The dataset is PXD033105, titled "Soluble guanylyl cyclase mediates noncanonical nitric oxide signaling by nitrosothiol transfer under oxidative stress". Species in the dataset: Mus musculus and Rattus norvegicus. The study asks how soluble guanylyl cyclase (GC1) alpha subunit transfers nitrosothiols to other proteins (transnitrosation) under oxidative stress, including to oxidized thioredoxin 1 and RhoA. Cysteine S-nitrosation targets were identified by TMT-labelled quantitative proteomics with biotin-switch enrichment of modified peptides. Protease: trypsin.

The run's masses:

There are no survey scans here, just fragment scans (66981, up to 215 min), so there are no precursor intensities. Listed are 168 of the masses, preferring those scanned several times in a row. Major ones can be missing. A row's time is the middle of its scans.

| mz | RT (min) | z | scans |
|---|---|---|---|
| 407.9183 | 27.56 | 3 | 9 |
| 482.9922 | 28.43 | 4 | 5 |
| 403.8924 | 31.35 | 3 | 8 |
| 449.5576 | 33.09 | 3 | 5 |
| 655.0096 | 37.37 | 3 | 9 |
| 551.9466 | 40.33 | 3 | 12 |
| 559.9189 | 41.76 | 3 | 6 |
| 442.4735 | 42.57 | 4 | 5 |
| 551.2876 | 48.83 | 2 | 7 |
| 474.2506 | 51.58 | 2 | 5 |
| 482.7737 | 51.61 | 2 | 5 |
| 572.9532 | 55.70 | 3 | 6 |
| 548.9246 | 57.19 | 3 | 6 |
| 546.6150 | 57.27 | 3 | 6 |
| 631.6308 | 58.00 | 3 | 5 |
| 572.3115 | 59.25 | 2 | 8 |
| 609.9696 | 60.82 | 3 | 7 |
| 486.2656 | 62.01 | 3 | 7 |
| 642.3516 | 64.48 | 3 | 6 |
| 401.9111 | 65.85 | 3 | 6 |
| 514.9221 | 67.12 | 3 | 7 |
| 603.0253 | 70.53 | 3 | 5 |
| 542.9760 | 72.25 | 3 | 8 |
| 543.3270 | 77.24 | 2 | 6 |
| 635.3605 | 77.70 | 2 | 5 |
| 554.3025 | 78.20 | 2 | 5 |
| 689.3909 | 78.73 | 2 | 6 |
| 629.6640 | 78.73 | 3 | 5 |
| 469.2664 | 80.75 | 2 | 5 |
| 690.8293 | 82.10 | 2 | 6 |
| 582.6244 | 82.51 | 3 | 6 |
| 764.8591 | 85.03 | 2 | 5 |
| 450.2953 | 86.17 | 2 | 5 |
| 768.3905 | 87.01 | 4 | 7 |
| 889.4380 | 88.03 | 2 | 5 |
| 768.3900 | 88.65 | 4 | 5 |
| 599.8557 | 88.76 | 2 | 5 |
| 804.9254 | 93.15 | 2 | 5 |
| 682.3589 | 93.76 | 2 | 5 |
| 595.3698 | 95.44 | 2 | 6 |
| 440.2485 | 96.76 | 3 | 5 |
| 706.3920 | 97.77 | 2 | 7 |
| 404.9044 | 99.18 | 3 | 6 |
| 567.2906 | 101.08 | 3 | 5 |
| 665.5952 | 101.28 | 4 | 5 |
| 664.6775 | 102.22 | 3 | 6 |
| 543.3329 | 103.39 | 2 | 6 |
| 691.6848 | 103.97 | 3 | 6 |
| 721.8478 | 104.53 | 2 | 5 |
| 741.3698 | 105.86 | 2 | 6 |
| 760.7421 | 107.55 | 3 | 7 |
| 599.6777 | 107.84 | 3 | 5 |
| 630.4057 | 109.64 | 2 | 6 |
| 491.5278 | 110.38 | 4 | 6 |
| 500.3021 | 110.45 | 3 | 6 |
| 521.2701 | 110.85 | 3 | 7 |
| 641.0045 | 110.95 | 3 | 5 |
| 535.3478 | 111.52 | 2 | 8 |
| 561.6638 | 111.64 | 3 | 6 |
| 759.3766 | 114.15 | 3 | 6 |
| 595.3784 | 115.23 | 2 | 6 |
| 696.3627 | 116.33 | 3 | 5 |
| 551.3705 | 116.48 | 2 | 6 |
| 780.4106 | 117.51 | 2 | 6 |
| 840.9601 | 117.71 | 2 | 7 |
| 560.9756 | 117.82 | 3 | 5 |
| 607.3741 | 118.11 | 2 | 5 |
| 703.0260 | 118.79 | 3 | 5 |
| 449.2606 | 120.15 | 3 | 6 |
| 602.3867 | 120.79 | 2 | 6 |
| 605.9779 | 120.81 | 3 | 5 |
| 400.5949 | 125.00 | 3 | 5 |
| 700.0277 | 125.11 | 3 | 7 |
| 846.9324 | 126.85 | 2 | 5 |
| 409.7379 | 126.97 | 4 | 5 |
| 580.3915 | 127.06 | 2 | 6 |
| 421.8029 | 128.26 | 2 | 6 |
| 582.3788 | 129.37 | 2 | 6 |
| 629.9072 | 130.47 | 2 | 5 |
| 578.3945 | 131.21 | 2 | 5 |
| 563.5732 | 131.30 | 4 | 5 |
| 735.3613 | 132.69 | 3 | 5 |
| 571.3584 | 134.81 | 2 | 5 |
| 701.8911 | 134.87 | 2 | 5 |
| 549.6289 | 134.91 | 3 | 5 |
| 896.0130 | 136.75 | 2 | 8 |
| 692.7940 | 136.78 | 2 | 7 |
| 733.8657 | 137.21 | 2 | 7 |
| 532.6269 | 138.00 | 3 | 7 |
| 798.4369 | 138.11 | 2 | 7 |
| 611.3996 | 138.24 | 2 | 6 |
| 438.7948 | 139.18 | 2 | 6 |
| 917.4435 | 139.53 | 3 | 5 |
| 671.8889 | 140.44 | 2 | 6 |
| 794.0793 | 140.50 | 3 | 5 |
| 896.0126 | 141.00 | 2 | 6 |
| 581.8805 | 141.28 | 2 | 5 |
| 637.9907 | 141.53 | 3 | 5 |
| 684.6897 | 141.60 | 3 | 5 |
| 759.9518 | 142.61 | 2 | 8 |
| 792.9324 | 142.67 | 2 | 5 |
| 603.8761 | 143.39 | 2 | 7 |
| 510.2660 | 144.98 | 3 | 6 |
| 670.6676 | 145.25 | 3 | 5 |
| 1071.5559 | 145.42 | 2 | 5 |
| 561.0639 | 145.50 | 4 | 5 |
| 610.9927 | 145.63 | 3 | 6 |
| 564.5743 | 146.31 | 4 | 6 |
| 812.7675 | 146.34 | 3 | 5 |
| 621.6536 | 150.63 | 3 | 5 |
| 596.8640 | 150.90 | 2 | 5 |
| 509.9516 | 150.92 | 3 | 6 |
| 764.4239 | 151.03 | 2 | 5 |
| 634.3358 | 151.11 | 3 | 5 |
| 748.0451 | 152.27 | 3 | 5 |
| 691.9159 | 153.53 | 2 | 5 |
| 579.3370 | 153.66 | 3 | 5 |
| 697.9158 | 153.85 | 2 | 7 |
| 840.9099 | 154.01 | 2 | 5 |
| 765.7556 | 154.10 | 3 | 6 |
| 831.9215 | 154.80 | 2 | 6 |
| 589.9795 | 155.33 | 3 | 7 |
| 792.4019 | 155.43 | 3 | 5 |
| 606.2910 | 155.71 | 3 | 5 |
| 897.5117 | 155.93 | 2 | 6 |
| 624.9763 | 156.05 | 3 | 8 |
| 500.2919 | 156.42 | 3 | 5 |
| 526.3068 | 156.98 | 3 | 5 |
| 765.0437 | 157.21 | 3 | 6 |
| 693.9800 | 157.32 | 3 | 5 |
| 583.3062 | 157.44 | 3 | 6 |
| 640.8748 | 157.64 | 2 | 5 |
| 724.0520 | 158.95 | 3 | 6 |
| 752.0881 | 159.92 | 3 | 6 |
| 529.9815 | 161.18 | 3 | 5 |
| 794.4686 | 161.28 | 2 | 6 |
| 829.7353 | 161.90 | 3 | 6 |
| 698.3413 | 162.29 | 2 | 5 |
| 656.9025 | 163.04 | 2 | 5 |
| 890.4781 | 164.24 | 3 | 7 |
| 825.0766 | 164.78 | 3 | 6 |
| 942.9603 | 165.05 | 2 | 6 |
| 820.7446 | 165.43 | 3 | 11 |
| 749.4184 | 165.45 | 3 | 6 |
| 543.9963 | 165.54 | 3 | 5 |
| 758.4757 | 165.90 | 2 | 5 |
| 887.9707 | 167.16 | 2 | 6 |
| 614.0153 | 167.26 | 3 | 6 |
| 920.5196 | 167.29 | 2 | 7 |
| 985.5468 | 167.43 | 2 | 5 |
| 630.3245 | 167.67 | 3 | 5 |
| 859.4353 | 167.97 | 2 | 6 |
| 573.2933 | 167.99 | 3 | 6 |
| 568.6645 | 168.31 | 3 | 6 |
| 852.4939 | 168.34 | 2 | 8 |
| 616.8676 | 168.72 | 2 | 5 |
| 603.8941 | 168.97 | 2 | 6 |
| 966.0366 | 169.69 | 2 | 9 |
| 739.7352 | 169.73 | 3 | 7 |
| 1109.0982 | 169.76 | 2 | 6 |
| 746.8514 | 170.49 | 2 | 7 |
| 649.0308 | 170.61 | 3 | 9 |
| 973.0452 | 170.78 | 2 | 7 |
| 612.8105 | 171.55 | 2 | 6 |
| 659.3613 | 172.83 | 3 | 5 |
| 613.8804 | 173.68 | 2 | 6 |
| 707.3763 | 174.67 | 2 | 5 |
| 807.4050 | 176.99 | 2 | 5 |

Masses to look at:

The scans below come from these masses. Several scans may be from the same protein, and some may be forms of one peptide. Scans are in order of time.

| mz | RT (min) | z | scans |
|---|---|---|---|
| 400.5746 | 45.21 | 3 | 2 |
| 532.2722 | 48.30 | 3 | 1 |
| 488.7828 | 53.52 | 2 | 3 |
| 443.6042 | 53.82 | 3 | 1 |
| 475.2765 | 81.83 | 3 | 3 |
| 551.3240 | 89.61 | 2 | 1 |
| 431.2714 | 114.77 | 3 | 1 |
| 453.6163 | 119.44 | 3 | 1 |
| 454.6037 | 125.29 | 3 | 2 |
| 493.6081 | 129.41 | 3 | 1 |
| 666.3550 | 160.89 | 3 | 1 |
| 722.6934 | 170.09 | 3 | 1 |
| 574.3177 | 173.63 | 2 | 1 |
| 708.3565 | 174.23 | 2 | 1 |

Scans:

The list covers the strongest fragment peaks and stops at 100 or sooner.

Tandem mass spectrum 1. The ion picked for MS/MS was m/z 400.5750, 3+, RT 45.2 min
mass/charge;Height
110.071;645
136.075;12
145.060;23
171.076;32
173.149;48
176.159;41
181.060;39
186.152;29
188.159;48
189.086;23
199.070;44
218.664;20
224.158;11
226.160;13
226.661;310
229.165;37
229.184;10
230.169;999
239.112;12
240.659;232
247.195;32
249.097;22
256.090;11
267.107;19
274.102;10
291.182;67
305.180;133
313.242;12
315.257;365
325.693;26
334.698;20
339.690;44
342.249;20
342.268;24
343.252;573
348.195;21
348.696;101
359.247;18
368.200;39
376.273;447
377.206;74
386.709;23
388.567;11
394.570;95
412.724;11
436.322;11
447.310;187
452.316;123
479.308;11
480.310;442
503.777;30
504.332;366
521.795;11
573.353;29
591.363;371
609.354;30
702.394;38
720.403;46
Peptide call: (tmt)-HLTDGAK(tmt) (70%)
Peak identities:
- 110.07: Imm-H
- 224.16: y2(2+)
- 230.17: intact tag
- 240.66: b2(2+)
- 256.09: int TDG-18
- 274.10: int TDG
- 291.18: b3(2+)
- 339.69: b4-18(2+)
- 348.70: b4(2+)
- 359.25: y1-17
- 368.20: b5-18(2+)
- 376.27: y1
- 377.21: b5(2+)
- 394.57: p-18(3+)
- 412.72: b6(2+)
- 447.31: y2
- 452.32: a2
- 480.31: b2
- 504.33: y3
- 702.39: y5-18
- 720.40: y5

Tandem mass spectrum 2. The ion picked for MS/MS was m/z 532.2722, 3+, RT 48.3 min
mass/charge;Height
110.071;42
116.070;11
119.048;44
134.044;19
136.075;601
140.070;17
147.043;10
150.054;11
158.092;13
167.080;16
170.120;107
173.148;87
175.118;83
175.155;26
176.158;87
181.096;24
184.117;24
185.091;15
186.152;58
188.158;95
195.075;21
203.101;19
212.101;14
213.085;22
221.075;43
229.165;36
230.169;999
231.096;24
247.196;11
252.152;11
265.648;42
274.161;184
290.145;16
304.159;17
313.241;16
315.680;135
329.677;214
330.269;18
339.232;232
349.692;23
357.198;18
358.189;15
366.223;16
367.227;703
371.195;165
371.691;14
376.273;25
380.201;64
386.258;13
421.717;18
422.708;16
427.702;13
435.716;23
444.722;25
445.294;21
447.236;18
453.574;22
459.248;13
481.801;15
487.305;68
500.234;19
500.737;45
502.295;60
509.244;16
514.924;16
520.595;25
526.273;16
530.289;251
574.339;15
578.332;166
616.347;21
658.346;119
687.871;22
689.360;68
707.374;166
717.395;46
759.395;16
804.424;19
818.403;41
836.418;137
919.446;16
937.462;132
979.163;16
Peptide call: (tmt)-HYQTEEK(tmt)SD (99%)
Protein: General transcription factor IIF subunit 2 (Gtf2f2, Q01750, Rattus norvegicus)
Peak identities:
- 110.07: Imm-H
- 134.04: y1
- 136.08: Imm-Y
- 184.12: b1(2+)
- 203.10: int TE-28
- 213.09: int TE-18
- 221.08: y2
- 230.17: intact tag
- 231.10: int TE
- 265.65: b2(2+)
- 329.68: b3(2+)
- 339.23: a1
- 367.23: b1
- 371.20: b4-18(2+)
- 371.69: b4-17(2+)
- 380.20: b4(2+)
- 435.72: b5-18(2+)
- 444.72: b5(2+)
- 445.29: int K(tmt)S
- 487.31: int EK(tmt)
- 500.23: b6-18(2+)
- 502.30: a2
- 509.24: b6(2+)
- 526.27: p-18(3+)
- 530.29: b2
- 574.34: int EK(tmt)S
- 578.33: y3
- 616.35: int EEK(tmt)
- 658.35: b3
- 687.87: b7(2+)
- 689.36: y4-18
- 707.37: y4
- 717.40: int TEEK(tmt)
- 759.40: b4
- 818.40: y5-18
- 836.42: y5
- 919.45: y6-18
- 937.46: y6

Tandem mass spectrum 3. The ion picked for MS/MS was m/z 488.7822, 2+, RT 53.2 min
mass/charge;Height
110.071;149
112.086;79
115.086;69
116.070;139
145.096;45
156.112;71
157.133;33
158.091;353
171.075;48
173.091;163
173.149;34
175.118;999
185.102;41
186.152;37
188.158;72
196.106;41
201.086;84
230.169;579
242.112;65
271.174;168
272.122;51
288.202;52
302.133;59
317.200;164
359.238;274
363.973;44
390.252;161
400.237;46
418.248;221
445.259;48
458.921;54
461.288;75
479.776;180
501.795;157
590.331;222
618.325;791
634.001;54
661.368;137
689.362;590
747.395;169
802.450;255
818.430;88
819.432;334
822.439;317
Peptide call: (tmt)-STAEALR (95%)
Protein: Protein mono-ADP-ribosyltransferase PARP3 (Parp3, Q3ULW8, Mus musculus)
Peak identities:
- 112.09: Imm-R-17
- 145.10: int TA-28
- 158.09: y1-17
- 173.09: int TA
- 175.12: y1
- 201.09: int AE
- 230.17: intact tag
- 271.17: y2-17
- 272.12: int AEA
- 288.20: y2
- 302.13: int TAE
- 317.20: b1
- 359.24: y3
- 390.25: a2
- 400.24: b2-18
- 418.25: b2
- 461.29: a3
- 479.78: p-18(2+)
- 590.33: a4
- 618.33: b4
- 661.37: a5
- 689.36: b5
- 802.45: b6

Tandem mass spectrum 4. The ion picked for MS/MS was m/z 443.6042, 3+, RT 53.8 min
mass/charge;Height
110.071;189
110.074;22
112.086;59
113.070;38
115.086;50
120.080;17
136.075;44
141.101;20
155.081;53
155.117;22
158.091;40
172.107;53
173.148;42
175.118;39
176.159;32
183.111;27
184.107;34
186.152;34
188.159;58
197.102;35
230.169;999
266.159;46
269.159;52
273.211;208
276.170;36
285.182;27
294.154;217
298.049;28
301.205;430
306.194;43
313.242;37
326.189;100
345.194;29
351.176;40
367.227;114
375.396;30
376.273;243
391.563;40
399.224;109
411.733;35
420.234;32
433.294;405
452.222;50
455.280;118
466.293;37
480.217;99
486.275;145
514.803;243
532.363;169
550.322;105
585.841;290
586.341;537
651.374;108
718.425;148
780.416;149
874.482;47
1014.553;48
Peptide call: (tmt)-APGRGEVGK(tmt) (99%)
Protein: General transcription factor IIF subunit 2 (Gtf2f2, Q01750, Rattus norvegicus)
Peak identities:
- 112.09: Imm-R-17
- 230.17: intact tag
- 273.21: a1
- 301.21: b1
- 306.19: b4(2+)
- 326.19: b5-17(2+)
- 376.27: y1
- 399.22: b6(2+)
- 433.29: y2
- 455.28: b3
- 514.80: y8(2+)
- 532.36: y3
- 651.37: b5-17
- 718.43: y5
- 780.42: b6-17

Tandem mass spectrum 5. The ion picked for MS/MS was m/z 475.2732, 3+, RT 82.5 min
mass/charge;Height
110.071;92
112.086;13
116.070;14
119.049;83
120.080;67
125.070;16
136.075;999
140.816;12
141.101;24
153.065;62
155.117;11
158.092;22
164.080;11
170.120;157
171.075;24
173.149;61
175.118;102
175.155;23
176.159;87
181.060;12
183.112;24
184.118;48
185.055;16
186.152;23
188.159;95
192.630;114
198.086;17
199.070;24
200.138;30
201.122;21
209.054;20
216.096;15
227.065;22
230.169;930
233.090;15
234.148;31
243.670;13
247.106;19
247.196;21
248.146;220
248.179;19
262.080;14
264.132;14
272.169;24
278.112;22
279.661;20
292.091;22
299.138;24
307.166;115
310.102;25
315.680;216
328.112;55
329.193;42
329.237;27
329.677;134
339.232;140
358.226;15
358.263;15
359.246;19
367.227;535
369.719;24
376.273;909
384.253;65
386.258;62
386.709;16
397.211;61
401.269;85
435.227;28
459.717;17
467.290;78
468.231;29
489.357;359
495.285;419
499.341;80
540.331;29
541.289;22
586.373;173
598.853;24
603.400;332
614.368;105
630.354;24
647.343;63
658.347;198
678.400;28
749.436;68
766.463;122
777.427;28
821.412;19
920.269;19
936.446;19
Peptide call: (tmt)-HQYYNLK(tmt) (99%)
Protein: General transcription factor IIF subunit 2 (Gtf2f2, Q01750, Rattus norvegicus)
Peak identities:
- 110.07: Imm-H
- 136.08: Imm-Y
- 184.12: b1(2+)
- 230.17: intact tag
- 248.15: b2(2+)
- 278.11: int YN
- 329.68: b3(2+)
- 339.23: a1
- 358.26: y1-18
- 359.25: y1-17
- 367.23: b1
- 376.27: y1
- 459.72: b5-17(2+)
- 467.29: a2
- 468.23: b5(2+)
- 489.36: y2
- 495.29: b2
- 586.37: y3-17
- 603.40: y3
- 630.35: a3
- 658.35: b3
- 749.44: y4-17
- 766.46: y4
- 821.41: b4

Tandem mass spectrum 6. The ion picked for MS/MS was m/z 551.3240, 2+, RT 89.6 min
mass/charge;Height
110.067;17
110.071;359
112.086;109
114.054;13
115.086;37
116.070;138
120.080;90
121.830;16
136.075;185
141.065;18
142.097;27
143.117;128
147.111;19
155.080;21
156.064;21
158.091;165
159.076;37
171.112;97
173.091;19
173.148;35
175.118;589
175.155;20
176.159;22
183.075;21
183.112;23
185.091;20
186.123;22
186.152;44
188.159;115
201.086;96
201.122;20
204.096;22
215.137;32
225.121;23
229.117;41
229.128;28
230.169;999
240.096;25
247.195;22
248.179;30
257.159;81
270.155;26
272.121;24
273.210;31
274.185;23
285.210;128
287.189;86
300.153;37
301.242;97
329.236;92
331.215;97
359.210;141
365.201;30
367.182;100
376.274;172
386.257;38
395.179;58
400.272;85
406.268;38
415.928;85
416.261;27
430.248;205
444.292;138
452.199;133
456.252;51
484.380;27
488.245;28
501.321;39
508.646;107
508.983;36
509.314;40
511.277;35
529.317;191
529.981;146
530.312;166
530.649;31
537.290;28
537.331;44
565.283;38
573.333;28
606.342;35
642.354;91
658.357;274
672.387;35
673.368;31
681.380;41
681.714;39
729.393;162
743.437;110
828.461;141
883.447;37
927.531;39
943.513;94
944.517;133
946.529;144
Peptide call: (tmt)-EAVEAVVR (99%)
Protein: LIX1-like protein (Lix1l, Q5PQQ7, Rattus norvegicus)
Peak identities:
- 112.09: Imm-R-17
- 158.09: y1-17
- 175.12: y1
- 230.17: intact tag
- 257.16: y2-17
- 274.19: y2
- 300.15: int AVE
- 331.22: a1
- 359.21: b1
- 430.25: b2
- 444.29: y4
- 501.32: a3
- 529.32: b3
- 573.33: y5
- 658.36: b4
- 729.39: b5
- 743.44: y7
- 828.46: b6
- 927.53: b7

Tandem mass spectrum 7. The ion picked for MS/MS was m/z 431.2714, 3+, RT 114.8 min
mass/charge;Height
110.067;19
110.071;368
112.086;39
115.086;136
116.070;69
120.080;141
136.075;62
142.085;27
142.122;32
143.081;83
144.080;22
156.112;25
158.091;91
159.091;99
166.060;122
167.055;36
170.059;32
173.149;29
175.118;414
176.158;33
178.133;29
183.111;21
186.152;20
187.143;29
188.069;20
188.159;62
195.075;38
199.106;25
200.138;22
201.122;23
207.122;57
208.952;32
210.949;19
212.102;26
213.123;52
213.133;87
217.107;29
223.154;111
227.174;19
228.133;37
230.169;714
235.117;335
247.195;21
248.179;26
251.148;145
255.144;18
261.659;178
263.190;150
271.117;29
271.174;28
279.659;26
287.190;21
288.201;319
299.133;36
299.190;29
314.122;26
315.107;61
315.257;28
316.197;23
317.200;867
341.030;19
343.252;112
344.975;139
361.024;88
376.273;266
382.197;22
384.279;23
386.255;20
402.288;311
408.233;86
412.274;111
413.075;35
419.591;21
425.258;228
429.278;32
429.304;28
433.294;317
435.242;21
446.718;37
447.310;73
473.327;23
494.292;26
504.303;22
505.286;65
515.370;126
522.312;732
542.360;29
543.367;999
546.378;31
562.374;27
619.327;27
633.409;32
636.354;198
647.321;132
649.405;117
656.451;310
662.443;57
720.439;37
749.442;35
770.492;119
Peptide call: (tmt)-SLLLNPHLR (99%)
Protein: Zinc finger HIT domain-containing protein 3 (Znhit3, Q9CQK1, Mus musculus)
Peak identities:
- 110.07: Imm-H
- 112.09: Imm-R-17
- 158.09: y1-17
- 175.12: y1
- 200.14: int LN-28
- 207.12: int PH-28
- 212.10: int NP
- 213.13: y3(2+)
- 223.15: int HL-28
- 227.17: int LL
- 228.13: int LN
- 230.17: intact tag
- 235.12: int PH
- 251.15: int HL
- 261.66: y4(2+)
- 271.17: y2-17
- 288.20: y2
- 317.20: b1
- 402.29: a2
- 408.23: y3-17
- 412.27: b2-18
- 425.26: y3
- 494.29: b7-17(2+)
- 504.30: y4-18
- 505.29: y4-17
- 515.37: a3
- 522.31: y4
- 543.37: b3
- 619.33: y5-17
- 636.35: y5
- 656.45: b4
- 749.44: y6
- 770.49: b5

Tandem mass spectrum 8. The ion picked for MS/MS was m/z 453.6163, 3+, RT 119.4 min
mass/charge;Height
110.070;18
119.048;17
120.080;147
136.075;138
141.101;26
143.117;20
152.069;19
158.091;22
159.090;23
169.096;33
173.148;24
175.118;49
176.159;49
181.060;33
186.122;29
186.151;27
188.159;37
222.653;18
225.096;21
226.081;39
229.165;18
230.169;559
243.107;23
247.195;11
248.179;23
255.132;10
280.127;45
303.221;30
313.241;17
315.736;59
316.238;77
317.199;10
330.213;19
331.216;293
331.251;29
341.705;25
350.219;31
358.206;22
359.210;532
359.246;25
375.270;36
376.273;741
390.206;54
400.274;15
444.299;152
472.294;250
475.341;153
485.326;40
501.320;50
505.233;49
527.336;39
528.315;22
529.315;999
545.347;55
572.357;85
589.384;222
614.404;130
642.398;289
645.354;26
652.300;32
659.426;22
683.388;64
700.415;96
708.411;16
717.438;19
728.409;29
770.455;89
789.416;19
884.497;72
Peptide call: (tmt)-EIGIQNVK(tmt) (99%)
Protein: General transcription factor IIF subunit 2 (Gtf2f2, Q01750, Rattus norvegicus)
Peak identities:
- 230.17: intact tag
- 243.11: int QN
- 331.22: a1
- 359.21: b1
- 359.25: y1-17
- 376.27: y1
- 444.30: a2
- 472.29: b2
- 475.34: y2
- 501.32: a3
- 529.32: b3
- 572.36: y3-17
- 589.38: y3
- 614.40: a4
- 642.40: b4
- 700.42: y4-17
- 717.44: y4
- 770.46: b5
- 884.50: b6

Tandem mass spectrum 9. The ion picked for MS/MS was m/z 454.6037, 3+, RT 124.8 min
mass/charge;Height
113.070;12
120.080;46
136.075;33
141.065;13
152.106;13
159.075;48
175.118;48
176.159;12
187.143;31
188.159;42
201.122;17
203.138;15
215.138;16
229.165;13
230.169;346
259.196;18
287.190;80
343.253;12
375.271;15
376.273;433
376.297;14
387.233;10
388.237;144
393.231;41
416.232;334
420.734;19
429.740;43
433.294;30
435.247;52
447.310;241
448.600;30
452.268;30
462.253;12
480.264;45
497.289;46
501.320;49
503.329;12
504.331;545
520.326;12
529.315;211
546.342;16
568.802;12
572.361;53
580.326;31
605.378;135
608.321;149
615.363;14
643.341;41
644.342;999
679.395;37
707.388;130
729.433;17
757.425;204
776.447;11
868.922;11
Peptide call: (tmt)-GELDLTGAK(tmt) (99%)
Protein: General transcription factor IIF subunit 2 (Gtf2f2, Q01750, Rattus norvegicus)
Peak identities:
- 141.07: int TG-18
- 159.08: int TG
- 187.14: int LT-28
- 215.14: int LT
- 230.17: intact tag
- 259.20: a1
- 287.19: b1
- 376.27: y1
- 388.24: a2
- 416.23: b2
- 447.31: y2
- 448.60: p-18(3+)
- 501.32: a3
- 504.33: y3
- 529.32: b3
- 605.38: y4
- 644.34: b4
- 729.43: a5
- 757.43: b5

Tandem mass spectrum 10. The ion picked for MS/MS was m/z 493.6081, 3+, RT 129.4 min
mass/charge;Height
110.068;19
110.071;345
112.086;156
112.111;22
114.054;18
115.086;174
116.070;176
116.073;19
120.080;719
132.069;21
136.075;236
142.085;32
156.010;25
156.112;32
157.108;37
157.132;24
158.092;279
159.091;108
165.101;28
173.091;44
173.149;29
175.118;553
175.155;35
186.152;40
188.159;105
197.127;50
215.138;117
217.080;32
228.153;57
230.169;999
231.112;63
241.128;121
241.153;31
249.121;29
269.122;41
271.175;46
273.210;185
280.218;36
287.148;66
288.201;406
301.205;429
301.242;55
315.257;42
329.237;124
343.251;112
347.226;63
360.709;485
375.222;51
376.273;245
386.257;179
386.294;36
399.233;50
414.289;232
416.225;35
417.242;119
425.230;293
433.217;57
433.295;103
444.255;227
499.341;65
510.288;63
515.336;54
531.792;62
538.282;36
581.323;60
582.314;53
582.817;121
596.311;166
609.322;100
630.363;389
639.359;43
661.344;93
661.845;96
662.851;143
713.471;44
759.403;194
Peptide call: (tmt)-ALTDEFRELR (99%)
Protein: Acyl-CoA (8-3)-desaturase (Fads1, Q920R3, Rattus norvegicus)
Peak identities:
- 112.09: Imm-R-17
- 120.08: Imm-F
- 157.11: y1-18
- 158.09: y1-17
- 175.12: y1
- 197.13: int LT-18
- 215.14: int LT
- 217.08: int TD
- 230.17: intact tag
- 271.18: y2-17
- 273.21: a1
- 288.20: y2
- 301.21: b1
- 360.71: y5(2+)
- 386.29: a2
- 399.23: y3-18
- 414.29: b2
- 416.23: y6-18(2+)
- 417.24: y3
- 425.23: y6(2+)
- 433.22: int EFR
- 515.34: b3
- 531.79: b7(2+)
- 596.31: b8(2+)
- 630.36: b4
- 759.40: b5

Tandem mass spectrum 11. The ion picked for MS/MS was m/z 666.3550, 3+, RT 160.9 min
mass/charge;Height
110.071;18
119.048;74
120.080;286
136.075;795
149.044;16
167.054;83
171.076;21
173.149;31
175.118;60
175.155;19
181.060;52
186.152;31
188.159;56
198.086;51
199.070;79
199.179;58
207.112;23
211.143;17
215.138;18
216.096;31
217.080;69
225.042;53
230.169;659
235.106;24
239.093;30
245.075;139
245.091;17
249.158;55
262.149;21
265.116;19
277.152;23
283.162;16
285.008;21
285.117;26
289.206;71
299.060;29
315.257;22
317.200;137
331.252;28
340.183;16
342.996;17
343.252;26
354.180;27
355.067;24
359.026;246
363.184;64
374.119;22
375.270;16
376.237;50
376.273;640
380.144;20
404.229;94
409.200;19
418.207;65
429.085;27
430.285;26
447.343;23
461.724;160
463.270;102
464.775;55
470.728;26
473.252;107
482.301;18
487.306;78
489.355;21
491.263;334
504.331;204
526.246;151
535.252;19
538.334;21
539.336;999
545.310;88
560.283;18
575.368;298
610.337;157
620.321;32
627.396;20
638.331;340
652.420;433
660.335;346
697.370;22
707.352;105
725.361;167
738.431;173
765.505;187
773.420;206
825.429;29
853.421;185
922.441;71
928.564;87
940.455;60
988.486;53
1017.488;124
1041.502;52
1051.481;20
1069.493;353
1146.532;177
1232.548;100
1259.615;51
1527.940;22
Peptide call: (tmt)-SSSFSQSEYLIYK(tmt) (99%)
Protein: Protein mono-ADP-ribosyltransferase PARP3 (Parp3, Q3ULW8, Mus musculus)
Peak identities:
- 120.08: Imm-F
- 136.08: Imm-Y
- 198.09: int SQ-18
- 199.07: int SE-18
- 207.11: int SF-28
- 216.10: int SQ
- 217.08: int SE
- 230.17: intact tag
- 235.11: int SF
- 249.16: int YL-28
- 277.15: int YL
- 289.21: a1
- 317.20: b1
- 376.24: a2
- 376.27: y1
- 380.14: int SEY
- 404.23: b2
- 463.27: a3
- 473.25: b3-18
- 491.26: b3
- 539.34: y2
- 610.34: a4
- 620.32: b4-18
- 638.33: b4
- 652.42: y3
- 697.37: a5
- 707.35: b5-18
- 725.36: b5
- 765.51: y4
- 825.43: a6
- 853.42: b6
- 922.44: b7-18
- 928.56: y5
- 940.46: b7
- 1041.50: a8
- 1051.48: b8-18
- 1069.49: b8
- 1232.55: b9

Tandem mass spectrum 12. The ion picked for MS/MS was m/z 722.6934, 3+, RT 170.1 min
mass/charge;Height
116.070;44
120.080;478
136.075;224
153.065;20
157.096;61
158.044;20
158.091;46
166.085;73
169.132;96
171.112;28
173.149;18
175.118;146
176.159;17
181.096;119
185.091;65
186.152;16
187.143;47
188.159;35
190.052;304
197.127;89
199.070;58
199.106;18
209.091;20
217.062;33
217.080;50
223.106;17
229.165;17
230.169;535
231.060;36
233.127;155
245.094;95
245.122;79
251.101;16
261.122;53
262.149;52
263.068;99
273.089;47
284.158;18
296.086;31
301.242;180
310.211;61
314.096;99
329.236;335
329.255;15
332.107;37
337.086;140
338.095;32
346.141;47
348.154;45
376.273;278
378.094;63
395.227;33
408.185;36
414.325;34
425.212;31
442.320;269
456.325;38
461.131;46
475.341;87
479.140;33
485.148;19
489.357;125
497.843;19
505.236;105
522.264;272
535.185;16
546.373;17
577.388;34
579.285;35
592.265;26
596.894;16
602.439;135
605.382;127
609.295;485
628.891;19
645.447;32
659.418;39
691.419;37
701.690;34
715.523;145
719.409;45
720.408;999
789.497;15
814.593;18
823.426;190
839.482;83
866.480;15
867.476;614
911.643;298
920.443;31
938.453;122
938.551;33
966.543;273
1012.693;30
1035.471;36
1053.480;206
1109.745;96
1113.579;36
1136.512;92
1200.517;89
Peptide call: (tmt)-VLYDFVM(ox)DDTISPYSR (90%)
Protein: Sphingolipid delta(4)-desaturase DES1 (Degs1, Q5XIF5, Rattus norvegicus)
Peak identities:
- 120.08: Imm-F
- 136.08: Imm-Y
- 157.10: int SP-28
- 158.09: y1-17
- 175.12: y1
- 185.09: int SP
- 199.07: int DT-18
- 217.08: int DT
- 223.11: int YS-28
- 230.17: intact tag
- 231.06: int DD
- 233.13: int PY-28
- 245.12: y2-17
- 251.10: int YS
- 261.12: int PY
- 262.15: y2
- 263.07: int M(ox)D
- 301.24: a1
- 314.10: int DDT-18
- 329.24: b1
- 332.11: int DDT
- 348.15: int SPY
- 378.09: int M(ox)DD
- 408.19: y3-17
- 414.33: a2
- 425.21: y3
- 442.32: b2
- 479.14: int M(ox)DDT
- 505.24: y4-17
- 522.26: y4
- 577.39: a3
- 592.27: y5-17
- 605.38: b3
- 609.30: y5
- 720.41: b4
- 823.43: y7
- 839.48: a5
- 867.48: b5
- 920.44: y8-18
- 938.45: y8
- 938.55: a6
- 966.54: b6
- 1035.47: y9-18
- 1053.48: y9
- 1113.58: b7
- 1136.51: y10-64
- 1200.52: y10

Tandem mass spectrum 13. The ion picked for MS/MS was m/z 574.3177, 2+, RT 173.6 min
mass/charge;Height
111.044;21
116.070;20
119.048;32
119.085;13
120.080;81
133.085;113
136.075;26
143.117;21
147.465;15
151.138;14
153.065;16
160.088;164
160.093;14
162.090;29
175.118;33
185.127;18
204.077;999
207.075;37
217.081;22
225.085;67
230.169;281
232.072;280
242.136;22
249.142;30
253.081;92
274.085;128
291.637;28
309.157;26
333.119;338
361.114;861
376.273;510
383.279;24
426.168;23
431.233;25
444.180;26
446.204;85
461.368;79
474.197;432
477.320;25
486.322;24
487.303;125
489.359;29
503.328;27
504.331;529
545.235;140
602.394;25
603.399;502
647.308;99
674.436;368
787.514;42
Peptide call: unidentified

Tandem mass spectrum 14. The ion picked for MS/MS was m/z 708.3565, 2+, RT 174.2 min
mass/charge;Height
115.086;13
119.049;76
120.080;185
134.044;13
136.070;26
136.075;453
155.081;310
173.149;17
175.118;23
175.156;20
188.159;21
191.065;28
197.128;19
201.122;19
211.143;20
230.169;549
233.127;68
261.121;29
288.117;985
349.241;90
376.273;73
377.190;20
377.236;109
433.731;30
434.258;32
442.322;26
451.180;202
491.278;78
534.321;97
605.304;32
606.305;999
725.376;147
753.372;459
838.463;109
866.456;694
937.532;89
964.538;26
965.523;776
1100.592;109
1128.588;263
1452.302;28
Peptide call: (tmt)-FGGDFLVYPGD (90%)
Protein: tRNA-splicing endonuclease subunit Sen34 (Tsen34, Q8BMZ5, Mus musculus)
Peak identities:
- 120.08: Imm-F
- 134.04: y1
- 136.08: Imm-Y
- 155.08: int PG
- 191.07: y2
- 230.17: intact tag
- 233.13: int YP-28
- 261.12: int YP
- 288.12: y3
- 349.24: a1
- 377.24: b1
- 434.26: b2
- 451.18: y4
- 491.28: b3
- 606.31: b4
- 725.38: a5
- 753.37: b5
- 838.46: a6
- 866.46: b6
- 937.53: a7
- 965.52: b7
- 1100.59: a8
- 1128.59: b8

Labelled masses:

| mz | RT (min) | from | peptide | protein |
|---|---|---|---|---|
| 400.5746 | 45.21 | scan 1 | (tmt)-HLTDGAK(tmt) (uncertain) | - |
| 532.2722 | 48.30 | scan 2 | (tmt)-HYQTEEK(tmt)SD | Gtf2f2 |
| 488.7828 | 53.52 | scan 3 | (tmt)-STAEALR | Parp3 |
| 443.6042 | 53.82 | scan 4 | (tmt)-APGRGEVGK(tmt) | Gtf2f2 |
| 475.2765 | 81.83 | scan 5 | (tmt)-HQYYNLK(tmt) | Gtf2f2 |
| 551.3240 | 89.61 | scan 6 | (tmt)-EAVEAVVR | Lix1l |
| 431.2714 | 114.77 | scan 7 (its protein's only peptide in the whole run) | (tmt)-SLLLNPHLR | Znhit3 (rests on one peptide) |
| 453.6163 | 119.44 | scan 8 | (tmt)-EIGIQNVK(tmt) | Gtf2f2 |
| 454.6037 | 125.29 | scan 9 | (tmt)-GELDLTGAK(tmt) | Gtf2f2 |
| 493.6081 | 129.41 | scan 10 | (tmt)-ALTDEFRELR | Fads1 |
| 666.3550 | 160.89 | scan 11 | (tmt)-SSSFSQSEYLIYK(tmt) | Parp3 |
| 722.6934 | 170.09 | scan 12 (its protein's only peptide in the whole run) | (tmt)-VLYDFVM(ox)DDTISPYSR | Degs1 (rests on one peptide) |
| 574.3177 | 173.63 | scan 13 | unknown | - |
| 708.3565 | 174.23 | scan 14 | (tmt)-FGGDFLVYPGD | Tsen34 |

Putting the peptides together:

- Scans 2, 4, 5, 8 and 9: 5 peptides of General transcription factor IIF subunit 2 (Gtf2f2, Q01750, Rattus norvegicus). These scans cover residues 5-13, 34-42, 194-200, 219-226 and 241-249 of its 249 residues.
- Scans 3 and 11: 2 peptides of Protein mono-ADP-ribosyltransferase PARP3 (Parp3, Q3ULW8, Mus musculus). These scans cover residues 29-35 and 507-519 of its 533 residues.